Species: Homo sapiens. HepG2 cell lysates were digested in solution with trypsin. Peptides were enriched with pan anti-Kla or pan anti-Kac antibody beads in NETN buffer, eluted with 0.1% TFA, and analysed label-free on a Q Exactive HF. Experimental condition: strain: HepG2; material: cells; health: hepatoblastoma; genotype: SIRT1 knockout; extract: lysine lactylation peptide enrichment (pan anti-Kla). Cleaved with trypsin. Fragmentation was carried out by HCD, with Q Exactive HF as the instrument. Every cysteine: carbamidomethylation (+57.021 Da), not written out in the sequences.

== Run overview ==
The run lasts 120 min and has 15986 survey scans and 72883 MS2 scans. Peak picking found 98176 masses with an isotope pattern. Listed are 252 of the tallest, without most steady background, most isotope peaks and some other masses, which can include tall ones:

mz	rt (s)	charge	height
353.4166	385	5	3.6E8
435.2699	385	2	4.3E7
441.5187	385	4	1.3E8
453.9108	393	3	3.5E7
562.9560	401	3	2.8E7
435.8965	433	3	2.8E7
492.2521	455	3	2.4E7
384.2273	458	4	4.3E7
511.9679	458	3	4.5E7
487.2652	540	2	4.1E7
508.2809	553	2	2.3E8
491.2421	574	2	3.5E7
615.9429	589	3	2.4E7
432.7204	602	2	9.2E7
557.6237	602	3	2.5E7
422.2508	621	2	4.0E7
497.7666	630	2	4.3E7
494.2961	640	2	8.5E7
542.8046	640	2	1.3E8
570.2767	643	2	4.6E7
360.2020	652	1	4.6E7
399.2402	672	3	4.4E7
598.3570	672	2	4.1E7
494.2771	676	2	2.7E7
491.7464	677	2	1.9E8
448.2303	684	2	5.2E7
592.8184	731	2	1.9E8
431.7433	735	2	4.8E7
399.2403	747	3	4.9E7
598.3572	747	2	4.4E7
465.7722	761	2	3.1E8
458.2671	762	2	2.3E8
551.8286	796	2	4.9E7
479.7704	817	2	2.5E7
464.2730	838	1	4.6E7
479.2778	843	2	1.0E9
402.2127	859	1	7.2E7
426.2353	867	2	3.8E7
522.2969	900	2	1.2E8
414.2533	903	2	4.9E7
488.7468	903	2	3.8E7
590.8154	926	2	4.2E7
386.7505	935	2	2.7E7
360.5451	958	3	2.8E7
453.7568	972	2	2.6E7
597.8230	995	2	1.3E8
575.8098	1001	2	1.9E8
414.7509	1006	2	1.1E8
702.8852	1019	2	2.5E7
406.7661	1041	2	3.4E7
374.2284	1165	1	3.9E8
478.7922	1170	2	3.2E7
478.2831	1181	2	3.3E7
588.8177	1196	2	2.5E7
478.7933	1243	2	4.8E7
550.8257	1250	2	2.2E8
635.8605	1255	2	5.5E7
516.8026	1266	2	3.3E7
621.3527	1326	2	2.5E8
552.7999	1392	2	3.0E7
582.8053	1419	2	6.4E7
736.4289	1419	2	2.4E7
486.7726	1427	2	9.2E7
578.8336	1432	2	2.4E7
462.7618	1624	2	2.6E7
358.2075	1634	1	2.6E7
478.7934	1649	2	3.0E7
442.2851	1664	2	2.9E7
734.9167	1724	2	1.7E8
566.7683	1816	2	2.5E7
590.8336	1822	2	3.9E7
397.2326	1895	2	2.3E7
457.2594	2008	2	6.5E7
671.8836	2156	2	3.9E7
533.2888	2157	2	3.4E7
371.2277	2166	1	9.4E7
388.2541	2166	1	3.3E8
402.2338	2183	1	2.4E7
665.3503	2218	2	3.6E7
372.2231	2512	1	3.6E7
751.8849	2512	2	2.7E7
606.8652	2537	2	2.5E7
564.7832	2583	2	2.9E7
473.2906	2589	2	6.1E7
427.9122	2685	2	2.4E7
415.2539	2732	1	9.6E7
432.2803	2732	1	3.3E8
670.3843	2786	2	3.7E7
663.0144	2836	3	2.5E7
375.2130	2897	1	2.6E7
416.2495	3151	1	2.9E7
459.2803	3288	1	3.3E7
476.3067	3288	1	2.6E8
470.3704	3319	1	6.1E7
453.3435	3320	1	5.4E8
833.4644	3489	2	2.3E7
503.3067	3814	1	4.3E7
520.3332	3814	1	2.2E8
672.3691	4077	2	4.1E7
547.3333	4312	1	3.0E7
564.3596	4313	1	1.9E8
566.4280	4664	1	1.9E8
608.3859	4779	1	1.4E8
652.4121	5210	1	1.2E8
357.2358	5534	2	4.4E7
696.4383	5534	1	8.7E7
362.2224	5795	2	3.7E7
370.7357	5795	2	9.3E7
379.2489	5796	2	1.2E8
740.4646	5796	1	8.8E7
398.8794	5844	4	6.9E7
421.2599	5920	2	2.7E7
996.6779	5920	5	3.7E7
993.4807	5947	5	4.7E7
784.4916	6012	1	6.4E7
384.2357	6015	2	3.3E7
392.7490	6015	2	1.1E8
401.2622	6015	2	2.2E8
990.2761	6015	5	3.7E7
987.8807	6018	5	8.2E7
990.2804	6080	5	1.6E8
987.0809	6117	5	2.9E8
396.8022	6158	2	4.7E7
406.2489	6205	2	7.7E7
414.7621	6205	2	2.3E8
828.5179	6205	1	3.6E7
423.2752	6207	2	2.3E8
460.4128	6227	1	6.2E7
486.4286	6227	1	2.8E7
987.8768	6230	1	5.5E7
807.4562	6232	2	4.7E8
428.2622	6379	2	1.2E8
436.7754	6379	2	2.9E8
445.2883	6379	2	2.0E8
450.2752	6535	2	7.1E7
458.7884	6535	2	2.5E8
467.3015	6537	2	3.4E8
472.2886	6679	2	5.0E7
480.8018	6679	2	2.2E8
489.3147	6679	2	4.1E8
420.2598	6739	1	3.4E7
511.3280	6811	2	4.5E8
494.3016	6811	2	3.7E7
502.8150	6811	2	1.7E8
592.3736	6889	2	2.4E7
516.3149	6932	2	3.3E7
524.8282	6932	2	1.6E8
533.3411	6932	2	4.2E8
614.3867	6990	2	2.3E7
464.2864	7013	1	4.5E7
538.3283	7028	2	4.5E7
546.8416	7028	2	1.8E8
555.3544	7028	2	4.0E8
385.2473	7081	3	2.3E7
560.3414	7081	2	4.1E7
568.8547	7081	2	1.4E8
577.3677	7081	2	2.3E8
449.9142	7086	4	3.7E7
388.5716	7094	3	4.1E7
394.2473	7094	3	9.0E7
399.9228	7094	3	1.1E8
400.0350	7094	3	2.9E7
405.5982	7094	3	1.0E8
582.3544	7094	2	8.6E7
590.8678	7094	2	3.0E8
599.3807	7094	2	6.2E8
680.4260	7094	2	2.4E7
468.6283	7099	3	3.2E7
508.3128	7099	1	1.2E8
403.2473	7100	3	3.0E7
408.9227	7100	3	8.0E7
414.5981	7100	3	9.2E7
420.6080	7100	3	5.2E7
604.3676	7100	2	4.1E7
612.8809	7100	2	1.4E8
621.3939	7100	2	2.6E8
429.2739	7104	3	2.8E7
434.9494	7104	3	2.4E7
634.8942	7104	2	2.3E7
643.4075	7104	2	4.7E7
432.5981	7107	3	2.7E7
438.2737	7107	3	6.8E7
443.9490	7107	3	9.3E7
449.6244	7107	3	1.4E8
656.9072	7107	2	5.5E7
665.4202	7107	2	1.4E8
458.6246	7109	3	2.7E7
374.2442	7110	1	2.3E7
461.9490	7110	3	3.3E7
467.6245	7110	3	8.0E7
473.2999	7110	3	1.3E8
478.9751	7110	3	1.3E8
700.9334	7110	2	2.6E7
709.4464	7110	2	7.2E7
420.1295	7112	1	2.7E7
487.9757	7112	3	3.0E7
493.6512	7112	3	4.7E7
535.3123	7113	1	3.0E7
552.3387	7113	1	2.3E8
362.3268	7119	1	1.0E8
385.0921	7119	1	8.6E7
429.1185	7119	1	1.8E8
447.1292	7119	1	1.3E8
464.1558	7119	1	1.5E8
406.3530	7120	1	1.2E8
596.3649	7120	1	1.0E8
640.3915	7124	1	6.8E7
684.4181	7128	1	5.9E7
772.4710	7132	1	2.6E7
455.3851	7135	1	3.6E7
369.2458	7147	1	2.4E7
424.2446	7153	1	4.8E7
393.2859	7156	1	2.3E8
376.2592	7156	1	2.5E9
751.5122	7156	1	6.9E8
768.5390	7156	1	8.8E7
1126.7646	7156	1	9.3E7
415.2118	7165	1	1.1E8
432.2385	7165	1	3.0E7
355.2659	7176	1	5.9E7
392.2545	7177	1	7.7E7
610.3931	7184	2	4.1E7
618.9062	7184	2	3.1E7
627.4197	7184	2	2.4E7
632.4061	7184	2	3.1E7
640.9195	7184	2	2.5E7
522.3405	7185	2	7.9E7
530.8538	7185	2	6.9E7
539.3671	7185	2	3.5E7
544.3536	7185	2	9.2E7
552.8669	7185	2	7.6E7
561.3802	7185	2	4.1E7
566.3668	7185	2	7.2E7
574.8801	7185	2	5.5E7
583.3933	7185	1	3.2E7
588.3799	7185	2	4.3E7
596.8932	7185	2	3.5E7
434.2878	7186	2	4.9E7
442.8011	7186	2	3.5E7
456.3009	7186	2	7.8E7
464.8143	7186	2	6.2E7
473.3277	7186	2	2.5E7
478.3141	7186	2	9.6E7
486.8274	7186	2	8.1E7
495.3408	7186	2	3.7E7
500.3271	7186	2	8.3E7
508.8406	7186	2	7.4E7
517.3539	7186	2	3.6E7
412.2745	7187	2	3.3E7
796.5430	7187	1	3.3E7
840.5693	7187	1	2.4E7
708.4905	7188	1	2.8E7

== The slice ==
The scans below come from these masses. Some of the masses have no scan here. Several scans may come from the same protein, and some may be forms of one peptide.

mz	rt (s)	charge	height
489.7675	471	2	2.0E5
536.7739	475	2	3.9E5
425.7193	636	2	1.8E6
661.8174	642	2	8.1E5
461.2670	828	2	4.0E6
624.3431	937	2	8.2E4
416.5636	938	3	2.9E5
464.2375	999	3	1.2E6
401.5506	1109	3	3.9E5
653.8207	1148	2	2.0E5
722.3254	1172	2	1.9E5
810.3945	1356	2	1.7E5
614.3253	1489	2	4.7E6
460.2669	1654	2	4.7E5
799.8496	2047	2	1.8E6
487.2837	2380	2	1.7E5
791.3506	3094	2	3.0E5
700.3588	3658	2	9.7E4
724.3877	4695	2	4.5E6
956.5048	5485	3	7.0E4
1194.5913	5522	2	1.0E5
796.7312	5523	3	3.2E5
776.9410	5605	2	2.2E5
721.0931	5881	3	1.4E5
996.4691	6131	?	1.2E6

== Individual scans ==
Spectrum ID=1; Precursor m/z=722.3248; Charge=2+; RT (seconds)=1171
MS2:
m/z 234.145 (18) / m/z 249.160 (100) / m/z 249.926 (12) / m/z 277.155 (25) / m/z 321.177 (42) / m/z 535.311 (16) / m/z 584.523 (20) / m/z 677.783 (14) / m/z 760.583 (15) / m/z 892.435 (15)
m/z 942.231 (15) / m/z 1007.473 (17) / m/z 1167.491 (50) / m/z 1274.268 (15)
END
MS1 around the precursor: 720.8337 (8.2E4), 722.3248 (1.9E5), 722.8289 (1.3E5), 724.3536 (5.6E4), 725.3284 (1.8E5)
Peak labels:
y2 234.15
y3 321.18
y5 535.31
y8 892.44
y9 1007.47
y10 1167.49
b2 277.16
a2 249.16
Peptide candidates:
* YICDNQDTISSK (confidence 0.99)

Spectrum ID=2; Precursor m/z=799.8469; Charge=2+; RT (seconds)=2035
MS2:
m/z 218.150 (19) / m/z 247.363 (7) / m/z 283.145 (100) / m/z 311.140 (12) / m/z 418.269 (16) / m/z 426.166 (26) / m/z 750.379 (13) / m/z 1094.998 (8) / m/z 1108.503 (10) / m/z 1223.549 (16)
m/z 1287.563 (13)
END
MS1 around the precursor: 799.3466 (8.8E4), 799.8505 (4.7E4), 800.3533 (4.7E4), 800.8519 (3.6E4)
Peak labels:
y2 218.15
y3 418.27
y6 750.38
y11 1287.56
b2 311.14
b3 426.17
y11-CH4SO 1223.55
a2 283.15
Peptide candidates:
* YFDSGDYNM(+15.99)AK(+72.02)AK at M+1 (confidence 0.40)

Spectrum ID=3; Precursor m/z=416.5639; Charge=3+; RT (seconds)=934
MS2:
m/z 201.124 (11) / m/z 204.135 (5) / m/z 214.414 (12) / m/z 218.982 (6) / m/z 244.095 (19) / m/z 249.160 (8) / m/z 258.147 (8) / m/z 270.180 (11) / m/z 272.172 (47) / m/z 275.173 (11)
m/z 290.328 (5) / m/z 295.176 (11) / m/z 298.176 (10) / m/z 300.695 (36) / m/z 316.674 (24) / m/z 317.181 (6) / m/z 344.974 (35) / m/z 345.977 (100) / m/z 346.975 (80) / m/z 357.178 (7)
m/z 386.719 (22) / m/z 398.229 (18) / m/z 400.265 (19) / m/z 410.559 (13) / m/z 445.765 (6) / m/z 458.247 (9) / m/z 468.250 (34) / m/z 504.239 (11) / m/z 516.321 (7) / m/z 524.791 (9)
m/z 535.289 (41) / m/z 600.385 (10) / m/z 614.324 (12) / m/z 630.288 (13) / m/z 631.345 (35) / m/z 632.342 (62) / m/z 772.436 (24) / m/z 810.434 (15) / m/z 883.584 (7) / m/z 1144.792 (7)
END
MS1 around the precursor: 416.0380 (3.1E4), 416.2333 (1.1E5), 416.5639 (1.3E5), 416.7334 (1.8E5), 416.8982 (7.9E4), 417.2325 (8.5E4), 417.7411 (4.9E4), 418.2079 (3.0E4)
Peak labels:
y2 272.17
y3 400.27
y4 600.39
y4++ 300.70
y6 772.44
y6++ 386.72
y7++ 468.25
y8++ 524.79
b3-H2O 295.18
b4-H2O 458.25
b6-H2O 630.29
precursor-H2O+++ 410.56
Peptide candidates:
* QALYGDK(+72.02)KPR (confidence 0.90)

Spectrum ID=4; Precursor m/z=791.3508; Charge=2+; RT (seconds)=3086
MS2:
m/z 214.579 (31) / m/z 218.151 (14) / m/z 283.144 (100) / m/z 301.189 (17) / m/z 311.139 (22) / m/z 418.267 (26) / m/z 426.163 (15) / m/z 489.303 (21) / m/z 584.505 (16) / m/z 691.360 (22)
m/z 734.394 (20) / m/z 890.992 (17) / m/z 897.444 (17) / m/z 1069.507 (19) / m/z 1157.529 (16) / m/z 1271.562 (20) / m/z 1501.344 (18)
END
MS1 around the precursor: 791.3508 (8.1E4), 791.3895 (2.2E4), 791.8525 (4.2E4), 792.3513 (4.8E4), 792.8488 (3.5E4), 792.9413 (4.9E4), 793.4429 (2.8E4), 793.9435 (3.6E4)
Peak labels:
y2 218.15
y3 418.27
y4 489.30
y6 734.39
y7 897.44
y9 1069.51
y11 1271.56
b2 311.14
b3 426.16
a2 283.14
Peptide candidates:
* YFDSGDYNMAK(+72.02)AK (confidence 0.75)

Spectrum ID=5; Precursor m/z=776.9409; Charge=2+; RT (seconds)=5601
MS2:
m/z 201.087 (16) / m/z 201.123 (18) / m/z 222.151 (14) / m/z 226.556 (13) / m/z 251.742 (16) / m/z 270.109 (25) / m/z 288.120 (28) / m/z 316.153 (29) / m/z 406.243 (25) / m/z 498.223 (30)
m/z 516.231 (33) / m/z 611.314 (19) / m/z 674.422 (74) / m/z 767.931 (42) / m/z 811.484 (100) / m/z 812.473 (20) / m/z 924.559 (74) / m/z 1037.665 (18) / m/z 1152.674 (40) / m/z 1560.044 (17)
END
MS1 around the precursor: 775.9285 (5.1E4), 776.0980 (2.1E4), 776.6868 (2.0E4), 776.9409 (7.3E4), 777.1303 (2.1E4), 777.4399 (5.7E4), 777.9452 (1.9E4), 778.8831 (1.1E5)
Peak labels:
y5 674.42
y6 811.48
y6++ 406.24
y7 924.56
y9 1152.67
b2 201.09
b3 288.12
b5 516.23
b3-H2O 270.11
b5-H2O 498.22
precursor-H2O++ 767.93
int SI 201.12
int SID 316.15
Peptide candidates:
* EASIDILHSIVK(+72.02)R (confidence 0.75)

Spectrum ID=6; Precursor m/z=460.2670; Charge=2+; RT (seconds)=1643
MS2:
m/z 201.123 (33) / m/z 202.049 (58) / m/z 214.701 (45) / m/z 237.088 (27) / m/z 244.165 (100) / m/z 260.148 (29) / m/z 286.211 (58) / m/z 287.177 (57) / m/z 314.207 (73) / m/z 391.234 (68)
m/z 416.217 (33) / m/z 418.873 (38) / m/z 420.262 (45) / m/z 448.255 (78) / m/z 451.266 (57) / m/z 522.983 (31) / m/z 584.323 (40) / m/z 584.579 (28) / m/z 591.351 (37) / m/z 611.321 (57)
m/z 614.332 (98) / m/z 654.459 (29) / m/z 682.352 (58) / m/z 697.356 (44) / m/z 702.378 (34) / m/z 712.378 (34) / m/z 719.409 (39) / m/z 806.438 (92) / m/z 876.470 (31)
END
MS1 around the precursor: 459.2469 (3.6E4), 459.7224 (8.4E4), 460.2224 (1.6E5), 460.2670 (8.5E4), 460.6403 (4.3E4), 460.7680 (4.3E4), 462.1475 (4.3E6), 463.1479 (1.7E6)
Peak labels:
y2 244.17
y3 391.23
y4 591.35
y5 719.41
y6 806.44
b2 201.12
y5-NH3 702.38
precursor-H2O++ 451.27
Peptide candidates:
* LSQK(+72.02)FPK (confidence 0.75)

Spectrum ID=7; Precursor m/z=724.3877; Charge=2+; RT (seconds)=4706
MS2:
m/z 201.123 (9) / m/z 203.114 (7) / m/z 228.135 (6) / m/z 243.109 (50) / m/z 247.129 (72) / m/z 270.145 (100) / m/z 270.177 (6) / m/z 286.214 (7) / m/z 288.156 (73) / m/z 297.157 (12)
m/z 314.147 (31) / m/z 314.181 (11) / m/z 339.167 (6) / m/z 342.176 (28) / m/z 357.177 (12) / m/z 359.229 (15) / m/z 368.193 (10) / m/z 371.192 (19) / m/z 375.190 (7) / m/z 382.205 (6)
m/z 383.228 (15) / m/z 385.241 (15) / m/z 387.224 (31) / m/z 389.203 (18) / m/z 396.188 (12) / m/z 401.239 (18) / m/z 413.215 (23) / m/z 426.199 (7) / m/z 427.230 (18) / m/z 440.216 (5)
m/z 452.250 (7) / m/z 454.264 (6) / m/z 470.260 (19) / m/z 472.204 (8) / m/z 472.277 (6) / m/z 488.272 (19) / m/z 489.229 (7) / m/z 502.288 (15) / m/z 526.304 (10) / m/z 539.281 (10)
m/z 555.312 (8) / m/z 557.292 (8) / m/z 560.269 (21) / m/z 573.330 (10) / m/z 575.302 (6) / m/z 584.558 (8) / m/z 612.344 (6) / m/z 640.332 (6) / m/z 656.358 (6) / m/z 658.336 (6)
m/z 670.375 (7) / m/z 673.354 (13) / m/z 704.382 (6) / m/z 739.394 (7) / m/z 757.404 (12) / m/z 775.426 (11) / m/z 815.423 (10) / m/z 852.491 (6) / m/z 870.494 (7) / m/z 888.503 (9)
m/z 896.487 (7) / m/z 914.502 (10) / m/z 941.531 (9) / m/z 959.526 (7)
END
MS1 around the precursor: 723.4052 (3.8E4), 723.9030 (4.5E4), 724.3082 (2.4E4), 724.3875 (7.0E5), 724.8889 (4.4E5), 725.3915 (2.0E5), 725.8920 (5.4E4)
Peak labels:
y2 247.13
y3 375.19
y5 489.23
y6 560.27
y7 673.35
b3 288.16
b4 387.22
b5 488.27
b6 575.30
b7 775.43
b8 888.50
b9 959.53
y3-H2O 357.18
y5-NH3 472.20
b3-H2O 270.15
b5-H2O 470.26
b6-H2O 557.29
b7-H2O 757.40
b8-H2O 870.49
b9-H2O 941.53
a4 359.23
int SL 201.12
int QV 228.14
int GGQ 243.11
int AGGQ 314.15
int GGQV 342.18
int TSK(+72.02)-H2O 371.19
int SK(+72.02)L-H2O 383.23
int TSK(+72.02) 389.20
int SK(+72.02)L 401.24
int SK(+72.02)LA 472.28
int TSK(+72.02)L 502.29
Peptide candidates:
* SSLVTSK(+72.02)LAGGQVE (confidence 0.75)

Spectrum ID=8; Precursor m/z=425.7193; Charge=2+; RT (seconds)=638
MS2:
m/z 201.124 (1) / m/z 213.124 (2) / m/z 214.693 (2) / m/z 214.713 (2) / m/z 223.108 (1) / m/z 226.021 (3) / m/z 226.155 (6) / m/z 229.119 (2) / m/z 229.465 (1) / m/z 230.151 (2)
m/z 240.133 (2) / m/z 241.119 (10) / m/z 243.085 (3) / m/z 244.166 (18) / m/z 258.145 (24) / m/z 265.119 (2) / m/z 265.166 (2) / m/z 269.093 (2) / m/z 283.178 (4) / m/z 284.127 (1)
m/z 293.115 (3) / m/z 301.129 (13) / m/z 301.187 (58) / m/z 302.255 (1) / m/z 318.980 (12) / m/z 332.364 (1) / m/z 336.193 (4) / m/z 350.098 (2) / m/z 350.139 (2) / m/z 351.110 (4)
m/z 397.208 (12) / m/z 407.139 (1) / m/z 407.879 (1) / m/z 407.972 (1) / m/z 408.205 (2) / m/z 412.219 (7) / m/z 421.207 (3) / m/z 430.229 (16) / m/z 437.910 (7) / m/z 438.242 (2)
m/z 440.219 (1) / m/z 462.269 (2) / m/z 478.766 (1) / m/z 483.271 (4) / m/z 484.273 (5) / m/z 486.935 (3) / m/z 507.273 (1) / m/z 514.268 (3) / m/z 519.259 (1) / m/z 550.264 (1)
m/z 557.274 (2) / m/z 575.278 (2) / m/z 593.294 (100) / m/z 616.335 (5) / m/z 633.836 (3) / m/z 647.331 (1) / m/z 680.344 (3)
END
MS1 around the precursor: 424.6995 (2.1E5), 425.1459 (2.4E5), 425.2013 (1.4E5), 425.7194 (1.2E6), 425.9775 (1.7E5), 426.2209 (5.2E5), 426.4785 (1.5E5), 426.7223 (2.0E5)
Peak labels:
y2 244.17
y3 301.19
y4 430.23
y5 593.29
y6++ 397.21
b2 258.15
b3 421.21
y2-H2O 226.16
y3-H2O 283.18
y4-H2O 412.22
y5-H2O 575.28
b2-H2O 240.13
b2-NH3 241.12
a2 230.15
int YE-CO 265.12
int YE 293.12
Peptide candidates:
* GK(+72.02)YEGPK (confidence 0.90)

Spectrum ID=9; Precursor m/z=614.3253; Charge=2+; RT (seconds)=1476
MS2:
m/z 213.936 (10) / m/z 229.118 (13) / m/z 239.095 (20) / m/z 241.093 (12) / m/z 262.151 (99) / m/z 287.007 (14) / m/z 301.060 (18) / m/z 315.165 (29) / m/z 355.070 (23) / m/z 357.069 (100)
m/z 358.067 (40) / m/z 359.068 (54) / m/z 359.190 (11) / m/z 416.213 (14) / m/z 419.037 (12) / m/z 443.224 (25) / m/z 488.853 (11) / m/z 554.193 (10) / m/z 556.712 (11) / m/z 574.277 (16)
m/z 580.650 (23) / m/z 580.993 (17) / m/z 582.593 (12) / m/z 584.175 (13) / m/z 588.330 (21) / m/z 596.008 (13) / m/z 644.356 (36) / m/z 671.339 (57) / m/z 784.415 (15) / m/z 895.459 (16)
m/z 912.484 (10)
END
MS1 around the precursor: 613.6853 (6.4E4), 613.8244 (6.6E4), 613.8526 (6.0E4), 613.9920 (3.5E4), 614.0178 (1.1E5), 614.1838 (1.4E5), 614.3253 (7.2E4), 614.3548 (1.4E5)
Peak labels:
y3 359.19
y4 416.21
y6 574.28
y7 671.34
y8 784.42
y9 912.48
b2 315.17
b3 443.22
y9-NH3 895.46
Peptide candidates:
* NK(+72.02)QLPSAGPDK at M+1 (confidence 0.90)

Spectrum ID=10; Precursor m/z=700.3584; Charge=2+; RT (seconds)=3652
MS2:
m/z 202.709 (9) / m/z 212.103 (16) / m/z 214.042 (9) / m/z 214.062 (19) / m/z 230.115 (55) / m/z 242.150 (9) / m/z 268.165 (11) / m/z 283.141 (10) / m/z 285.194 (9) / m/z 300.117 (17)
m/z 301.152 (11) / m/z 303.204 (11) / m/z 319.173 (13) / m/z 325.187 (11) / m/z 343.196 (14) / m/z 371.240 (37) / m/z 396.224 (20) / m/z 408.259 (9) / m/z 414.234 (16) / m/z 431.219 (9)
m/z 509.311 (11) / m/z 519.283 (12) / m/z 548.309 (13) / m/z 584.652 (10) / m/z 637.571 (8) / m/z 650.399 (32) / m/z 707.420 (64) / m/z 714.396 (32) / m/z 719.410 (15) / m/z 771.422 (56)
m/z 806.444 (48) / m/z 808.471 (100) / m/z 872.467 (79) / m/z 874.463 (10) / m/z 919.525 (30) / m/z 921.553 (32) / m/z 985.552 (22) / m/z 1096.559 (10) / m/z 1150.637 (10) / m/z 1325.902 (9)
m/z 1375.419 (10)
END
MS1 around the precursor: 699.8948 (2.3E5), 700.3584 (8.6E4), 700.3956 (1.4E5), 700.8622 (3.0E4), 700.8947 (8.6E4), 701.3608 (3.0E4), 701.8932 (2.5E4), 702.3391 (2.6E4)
Peak labels:
y3 319.17
y4 519.28
y6 719.41
y7 806.44
y8 919.53
b3-H2O 300.12
Peptide candidates:
* ESTYLSSLK(+72.02)GSR (confidence 0.40)

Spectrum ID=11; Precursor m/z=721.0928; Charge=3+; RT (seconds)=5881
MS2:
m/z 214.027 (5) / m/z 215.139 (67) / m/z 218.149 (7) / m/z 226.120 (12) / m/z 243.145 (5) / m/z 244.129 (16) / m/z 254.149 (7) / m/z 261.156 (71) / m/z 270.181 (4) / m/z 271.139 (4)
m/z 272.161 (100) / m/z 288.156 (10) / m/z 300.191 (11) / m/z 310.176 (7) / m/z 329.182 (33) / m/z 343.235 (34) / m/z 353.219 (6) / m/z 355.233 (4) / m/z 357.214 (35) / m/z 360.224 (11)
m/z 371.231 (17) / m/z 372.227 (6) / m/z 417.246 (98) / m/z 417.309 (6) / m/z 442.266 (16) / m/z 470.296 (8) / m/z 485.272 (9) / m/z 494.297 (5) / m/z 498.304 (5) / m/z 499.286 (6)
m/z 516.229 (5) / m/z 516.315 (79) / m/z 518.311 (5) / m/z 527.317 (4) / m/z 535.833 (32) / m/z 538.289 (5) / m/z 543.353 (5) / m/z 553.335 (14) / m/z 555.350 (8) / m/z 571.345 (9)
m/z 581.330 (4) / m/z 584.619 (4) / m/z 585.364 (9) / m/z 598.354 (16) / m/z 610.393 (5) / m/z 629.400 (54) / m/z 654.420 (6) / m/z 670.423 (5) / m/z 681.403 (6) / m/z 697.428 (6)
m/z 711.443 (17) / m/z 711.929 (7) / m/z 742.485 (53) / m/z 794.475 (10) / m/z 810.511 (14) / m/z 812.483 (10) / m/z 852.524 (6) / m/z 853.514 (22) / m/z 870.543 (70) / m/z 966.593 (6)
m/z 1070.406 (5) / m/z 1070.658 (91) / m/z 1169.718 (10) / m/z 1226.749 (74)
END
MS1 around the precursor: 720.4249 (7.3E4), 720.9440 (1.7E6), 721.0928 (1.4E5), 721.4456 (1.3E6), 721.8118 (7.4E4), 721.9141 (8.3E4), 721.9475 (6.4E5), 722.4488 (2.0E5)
Peak labels: none
Peptide candidates: unidentified

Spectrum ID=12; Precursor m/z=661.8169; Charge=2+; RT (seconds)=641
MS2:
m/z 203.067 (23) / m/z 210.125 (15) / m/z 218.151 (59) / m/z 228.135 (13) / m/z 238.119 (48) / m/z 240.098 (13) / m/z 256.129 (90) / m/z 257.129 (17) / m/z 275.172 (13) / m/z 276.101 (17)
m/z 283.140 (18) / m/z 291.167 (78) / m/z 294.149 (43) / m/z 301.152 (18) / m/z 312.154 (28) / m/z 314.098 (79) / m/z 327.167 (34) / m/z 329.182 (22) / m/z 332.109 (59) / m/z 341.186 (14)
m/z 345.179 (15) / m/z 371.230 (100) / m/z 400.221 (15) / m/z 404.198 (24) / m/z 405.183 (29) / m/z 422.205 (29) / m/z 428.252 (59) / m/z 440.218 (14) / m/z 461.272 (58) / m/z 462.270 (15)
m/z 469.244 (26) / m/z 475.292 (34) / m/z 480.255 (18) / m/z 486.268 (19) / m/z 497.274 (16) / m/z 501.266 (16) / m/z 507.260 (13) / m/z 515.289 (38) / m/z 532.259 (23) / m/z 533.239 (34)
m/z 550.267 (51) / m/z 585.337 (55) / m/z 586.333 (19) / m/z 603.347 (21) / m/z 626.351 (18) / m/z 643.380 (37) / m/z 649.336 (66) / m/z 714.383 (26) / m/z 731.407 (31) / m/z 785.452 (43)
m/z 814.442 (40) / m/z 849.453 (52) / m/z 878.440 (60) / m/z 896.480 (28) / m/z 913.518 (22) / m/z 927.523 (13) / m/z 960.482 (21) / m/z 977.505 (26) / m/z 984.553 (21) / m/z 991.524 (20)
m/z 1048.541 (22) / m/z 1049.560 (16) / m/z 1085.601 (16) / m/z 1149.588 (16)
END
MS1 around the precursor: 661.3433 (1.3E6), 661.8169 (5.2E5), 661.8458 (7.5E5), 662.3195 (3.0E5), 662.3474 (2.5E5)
Peak labels:
y2 275.17
y3 475.29
y4 603.35
y5 731.41
y6 878.44
y7 991.52
b2 203.07
b3 332.11
y4-H2O 585.34
y5-NH3 714.38
y6-CH4SO 814.44
y7-CH4SO 927.52
b3-H2O 314.10
Peptide candidates:
* DSEIM(+15.99)QQK(+72.02)QK (confidence 0.85)

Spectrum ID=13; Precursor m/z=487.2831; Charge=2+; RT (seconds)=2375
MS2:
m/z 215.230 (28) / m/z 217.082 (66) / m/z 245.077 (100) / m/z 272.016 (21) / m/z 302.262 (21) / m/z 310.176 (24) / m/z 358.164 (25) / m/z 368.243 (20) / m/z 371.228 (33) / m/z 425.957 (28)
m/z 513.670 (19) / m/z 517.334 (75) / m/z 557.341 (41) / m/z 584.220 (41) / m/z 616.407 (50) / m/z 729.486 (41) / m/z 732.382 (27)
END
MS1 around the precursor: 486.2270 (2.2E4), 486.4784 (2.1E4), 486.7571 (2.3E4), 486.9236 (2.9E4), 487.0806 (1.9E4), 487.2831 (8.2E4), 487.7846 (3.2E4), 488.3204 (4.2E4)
Peak labels:
y4 517.33
y5 616.41
y6 729.49
b2 245.08
b3 358.16
a2 217.08
int VAK(+72.02) 371.23
Peptide candidates:
* DELVAK(+72.02)VK (confidence 0.35)

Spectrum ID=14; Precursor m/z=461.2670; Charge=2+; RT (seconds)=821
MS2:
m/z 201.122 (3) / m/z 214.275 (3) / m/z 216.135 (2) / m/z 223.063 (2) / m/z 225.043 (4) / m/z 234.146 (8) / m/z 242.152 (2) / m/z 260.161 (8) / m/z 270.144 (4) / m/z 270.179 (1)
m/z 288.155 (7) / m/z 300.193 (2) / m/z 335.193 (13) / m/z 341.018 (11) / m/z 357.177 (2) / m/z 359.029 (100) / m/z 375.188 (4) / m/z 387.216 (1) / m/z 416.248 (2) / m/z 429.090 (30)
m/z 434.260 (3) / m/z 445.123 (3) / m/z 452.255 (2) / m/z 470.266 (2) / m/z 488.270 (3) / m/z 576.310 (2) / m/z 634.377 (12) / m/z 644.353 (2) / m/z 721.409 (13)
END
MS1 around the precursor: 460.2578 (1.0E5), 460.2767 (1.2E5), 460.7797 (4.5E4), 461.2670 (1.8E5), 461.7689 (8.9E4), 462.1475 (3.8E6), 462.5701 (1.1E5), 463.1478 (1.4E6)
Peak labels:
y2 234.15
y3 335.19
y4 434.26
y6 634.38
y7 721.41
b2 288.16
b3 375.19
b4 488.27
y2-H2O 216.14
y4-H2O 416.25
b2-H2O 270.14
b3-H2O 357.18
b4-H2O 470.27
a2 260.16
precursor-H2O++ 452.26
int SLV 300.19
Peptide candidates:
* K(+72.02)SSLVTSK (confidence 0.75)

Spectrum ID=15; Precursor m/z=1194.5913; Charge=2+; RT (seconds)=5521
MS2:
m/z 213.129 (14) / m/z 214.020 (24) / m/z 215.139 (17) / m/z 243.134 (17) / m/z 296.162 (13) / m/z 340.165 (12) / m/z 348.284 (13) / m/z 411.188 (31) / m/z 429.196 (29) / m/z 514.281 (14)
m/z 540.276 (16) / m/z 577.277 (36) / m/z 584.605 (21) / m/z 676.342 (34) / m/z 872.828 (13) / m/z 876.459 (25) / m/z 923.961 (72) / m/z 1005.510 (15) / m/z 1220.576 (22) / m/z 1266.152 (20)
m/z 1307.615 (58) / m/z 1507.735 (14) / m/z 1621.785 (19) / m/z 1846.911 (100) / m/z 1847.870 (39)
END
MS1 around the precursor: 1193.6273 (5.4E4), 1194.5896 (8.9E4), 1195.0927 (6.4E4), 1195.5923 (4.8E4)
Peak labels:
y4 577.28
y5 676.34
y7 876.46
y8 1005.51
y10 1220.58
y11 1307.62
y12 1507.74
y13 1621.79
y15 1846.91
y15++ 923.96
b2 243.13
b4 429.20
b3-H2O 296.16
b4-H2O 411.19
a2 215.14
int PQNK(+72.02) 540.28
Peptide candidates:
* ELADLPQNK(+72.02)SSQESIVCELR (confidence 0.90)

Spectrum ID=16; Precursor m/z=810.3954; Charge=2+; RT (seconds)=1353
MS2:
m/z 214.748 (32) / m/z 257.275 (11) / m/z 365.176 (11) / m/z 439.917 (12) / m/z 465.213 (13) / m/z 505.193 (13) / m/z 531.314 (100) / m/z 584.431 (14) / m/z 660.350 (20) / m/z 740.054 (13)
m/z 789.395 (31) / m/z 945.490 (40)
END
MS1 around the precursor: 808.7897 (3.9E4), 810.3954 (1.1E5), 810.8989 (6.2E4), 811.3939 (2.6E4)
Peak labels:
y4 531.31
y5 660.35
y6 789.40
y8 945.49
Peptide candidates:
* GISSSNEGVEEPSK(+72.02)K (confidence 0.30)
* GISSSNEGVEEPSKK(+72.02) (confidence 0.10)

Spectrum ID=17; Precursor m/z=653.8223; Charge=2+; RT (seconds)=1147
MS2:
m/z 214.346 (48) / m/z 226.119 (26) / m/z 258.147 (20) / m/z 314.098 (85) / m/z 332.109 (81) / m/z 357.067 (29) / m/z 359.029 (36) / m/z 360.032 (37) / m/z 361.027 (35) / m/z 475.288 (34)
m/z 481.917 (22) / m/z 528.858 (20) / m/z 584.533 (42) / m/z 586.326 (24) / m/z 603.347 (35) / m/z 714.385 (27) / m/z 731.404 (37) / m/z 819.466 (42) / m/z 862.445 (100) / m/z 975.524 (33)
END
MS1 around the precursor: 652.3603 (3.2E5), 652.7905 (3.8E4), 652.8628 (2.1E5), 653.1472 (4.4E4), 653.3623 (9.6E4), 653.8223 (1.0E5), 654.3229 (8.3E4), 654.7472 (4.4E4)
Relative to scan 12, the neutral mass is about 15.99 Da lighter. The peaks in common include scan 12's b3, y3, y4 and y5. Moved by the same mass: that scan's y6 to 862.45, y7 to 975.52.
Peak labels:
y3 475.29
y4 603.35
y5 731.40
y6 862.45
y7 975.52
b3 332.11
y2-NH3 258.15
y4-NH3 586.33
y5-NH3 714.39
b3-H2O 314.10
Peptide candidates:
* DSEIMQQK(+72.02)QK (confidence 0.90)

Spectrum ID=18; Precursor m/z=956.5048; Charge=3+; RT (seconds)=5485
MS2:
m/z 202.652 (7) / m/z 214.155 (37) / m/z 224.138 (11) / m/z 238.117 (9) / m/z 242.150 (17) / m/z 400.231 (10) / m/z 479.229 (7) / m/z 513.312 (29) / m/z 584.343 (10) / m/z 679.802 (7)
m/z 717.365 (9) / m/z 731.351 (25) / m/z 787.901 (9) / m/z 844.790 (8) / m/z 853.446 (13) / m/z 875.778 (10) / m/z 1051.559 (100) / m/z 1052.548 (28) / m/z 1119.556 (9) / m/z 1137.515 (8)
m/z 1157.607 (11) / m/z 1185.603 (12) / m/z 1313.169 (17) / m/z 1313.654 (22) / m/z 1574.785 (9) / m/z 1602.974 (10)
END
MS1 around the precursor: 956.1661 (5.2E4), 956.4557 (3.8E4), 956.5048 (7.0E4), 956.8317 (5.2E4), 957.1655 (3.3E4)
Peak labels:
y3 400.23
y4 513.31
y7 853.45
y9 1051.56
y14 1574.79
y14++ 787.90
y21++ 1185.60
y24++ 1313.17
y24+++ 875.78
b2 242.15
b2-H2O 224.14
b14-NH3++ 717.37
a2 214.16
Peptide candidates:
* QLPSAGPDK(+72.02)NLVTGDHIPTPQDLPQR at M+1 (confidence 0.40)

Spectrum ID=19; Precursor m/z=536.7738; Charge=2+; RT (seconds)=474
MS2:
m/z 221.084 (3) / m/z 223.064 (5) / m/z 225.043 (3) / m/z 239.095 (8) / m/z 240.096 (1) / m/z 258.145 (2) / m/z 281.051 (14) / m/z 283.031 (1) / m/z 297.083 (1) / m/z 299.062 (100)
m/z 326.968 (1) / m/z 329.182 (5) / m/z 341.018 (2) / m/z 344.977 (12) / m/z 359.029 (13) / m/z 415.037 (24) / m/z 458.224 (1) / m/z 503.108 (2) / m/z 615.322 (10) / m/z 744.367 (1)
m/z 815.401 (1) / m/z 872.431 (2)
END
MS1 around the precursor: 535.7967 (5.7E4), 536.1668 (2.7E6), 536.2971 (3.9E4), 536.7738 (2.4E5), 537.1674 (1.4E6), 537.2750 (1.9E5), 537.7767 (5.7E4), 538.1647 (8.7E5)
Peak labels:
y7 615.32
y8 744.37
y9 815.40
y10 872.43
b2 258.15
b3 329.18
b4 458.22
Peptide candidates:
* K(+72.02)GAEPSGGAAR (confidence 0.40)

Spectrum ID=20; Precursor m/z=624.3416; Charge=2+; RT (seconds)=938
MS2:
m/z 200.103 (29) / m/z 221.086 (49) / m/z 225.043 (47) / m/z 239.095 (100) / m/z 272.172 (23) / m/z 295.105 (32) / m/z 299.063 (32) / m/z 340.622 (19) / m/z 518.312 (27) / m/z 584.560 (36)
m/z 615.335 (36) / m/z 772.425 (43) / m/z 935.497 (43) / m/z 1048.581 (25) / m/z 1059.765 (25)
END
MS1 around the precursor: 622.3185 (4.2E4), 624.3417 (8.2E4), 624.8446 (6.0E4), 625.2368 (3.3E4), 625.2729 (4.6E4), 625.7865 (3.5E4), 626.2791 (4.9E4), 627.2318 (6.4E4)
Peak labels:
y2 272.17
y6 772.43
y7 935.50
y8 1048.58
b2 200.10
precursor-H2O++ 615.34
Peptide candidates:
* QALYGDKK(+72.02)PR (confidence 0.20)
* QALYGDK(+72.02)KPR (confidence 0.15)

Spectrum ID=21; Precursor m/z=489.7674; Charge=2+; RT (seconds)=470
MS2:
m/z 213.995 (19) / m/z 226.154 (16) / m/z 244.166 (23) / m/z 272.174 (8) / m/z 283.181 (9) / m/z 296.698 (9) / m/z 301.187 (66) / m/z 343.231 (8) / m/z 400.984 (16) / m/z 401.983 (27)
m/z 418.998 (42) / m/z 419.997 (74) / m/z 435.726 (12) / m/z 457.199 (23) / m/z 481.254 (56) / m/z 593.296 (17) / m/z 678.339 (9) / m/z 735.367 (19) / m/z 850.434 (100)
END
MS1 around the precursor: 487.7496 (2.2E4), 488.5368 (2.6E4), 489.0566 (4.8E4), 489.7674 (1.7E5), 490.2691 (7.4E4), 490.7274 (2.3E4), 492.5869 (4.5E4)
Relative to scan 8, this peptide measures about 128.10 Da heavier. Shared peaks include that scan's y2, y3 and y5.
Peak labels:
y2 244.17
y3 301.19
y5 593.30
y7 850.43
b5 678.34
b6 735.37
y2-H2O 226.15
precursor-NH3++ 481.25
Peptide candidates:
* KGK(+72.02)YEGPK (confidence 0.90)

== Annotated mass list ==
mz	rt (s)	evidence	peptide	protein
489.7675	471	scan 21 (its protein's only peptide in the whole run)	KGK(+72.02)YEGPK	NT5DC1 (rests on one peptide)
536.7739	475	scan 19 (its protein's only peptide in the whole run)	K(+72.02)GAEPSGGAAR (only a guess)	UBE2C, if the peptide is right (rests on one peptide)
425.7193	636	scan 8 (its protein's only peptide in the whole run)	GK(+72.02)YEGPK	NT5DC1 (rests on one peptide)
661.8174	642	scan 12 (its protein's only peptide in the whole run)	DSEIM(+15.99)QQK(+72.02)QK	SERF2 (rests on one peptide)
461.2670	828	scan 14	K(+72.02)SSLVTSK (uncertain)	ENSA, if the peptide is right
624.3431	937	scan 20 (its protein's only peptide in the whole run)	QALYGDKK(+72.02)PR (only a guess)	RPRD1A, if the peptide is right (rests on one peptide)
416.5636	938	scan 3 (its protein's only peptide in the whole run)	QALYGDK(+72.02)KPR	RPRD1A (rests on one peptide)
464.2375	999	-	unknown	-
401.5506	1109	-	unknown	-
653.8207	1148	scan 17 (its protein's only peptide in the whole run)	DSEIMQQK(+72.02)QK	SERF2 (rests on one peptide)
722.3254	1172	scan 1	YICDNQDTISSK	ALB of Bos taurus, a contaminant
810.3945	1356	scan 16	GISSSNEGVEEPSK(+72.02)K (only a guess)	CDKN2AIP, if the peptide is right
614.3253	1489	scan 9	NK(+72.02)QLPSAGPDK at M+1	ENSA
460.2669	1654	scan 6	LSQK(+72.02)FPK (uncertain)	ALB of Bos taurus, a contaminant, if the peptide is right
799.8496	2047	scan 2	YFDSGDYNM(+15.99)AK(+72.02)AK at M+1 (only a guess)	ENSA (or a close relative), if the peptide is right
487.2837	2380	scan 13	DELVAK(+72.02)VK (only a guess)	CDKN2AIP, if the peptide is right
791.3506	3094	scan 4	YFDSGDYNMAK(+72.02)AK (uncertain)	ENSA (or a close relative), if the peptide is right
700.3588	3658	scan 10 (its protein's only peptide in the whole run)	ESTYLSSLK(+72.02)GSR (only a guess)	NAB2, if the peptide is right (rests on one peptide)
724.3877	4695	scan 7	SSLVTSK(+72.02)LAGGQVE (uncertain)	ENSA, if the peptide is right
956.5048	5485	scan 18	QLPSAGPDK(+72.02)NLVTGDHIPTPQDLPQR at M+1 (only a guess)	ENSA, if the peptide is right
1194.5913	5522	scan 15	ELADLPQNK(+72.02)SSQESIVCELR	CDKN2AIP
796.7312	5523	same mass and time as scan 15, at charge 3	ELADLPQNK(+72.02)SSQESIVCELR	CDKN2AIP
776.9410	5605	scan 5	EASIDILHSIVK(+72.02)R (uncertain)	PSMD11, if the peptide is right
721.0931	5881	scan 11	unknown	-
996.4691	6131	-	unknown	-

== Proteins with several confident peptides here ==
- Scans 8 and 21: 2 peptides of 5'-nucleotidase domain-containing protein 1 (NT5DC1, Q5TFE4). These scans cover residues 357-364 of its 455 residues.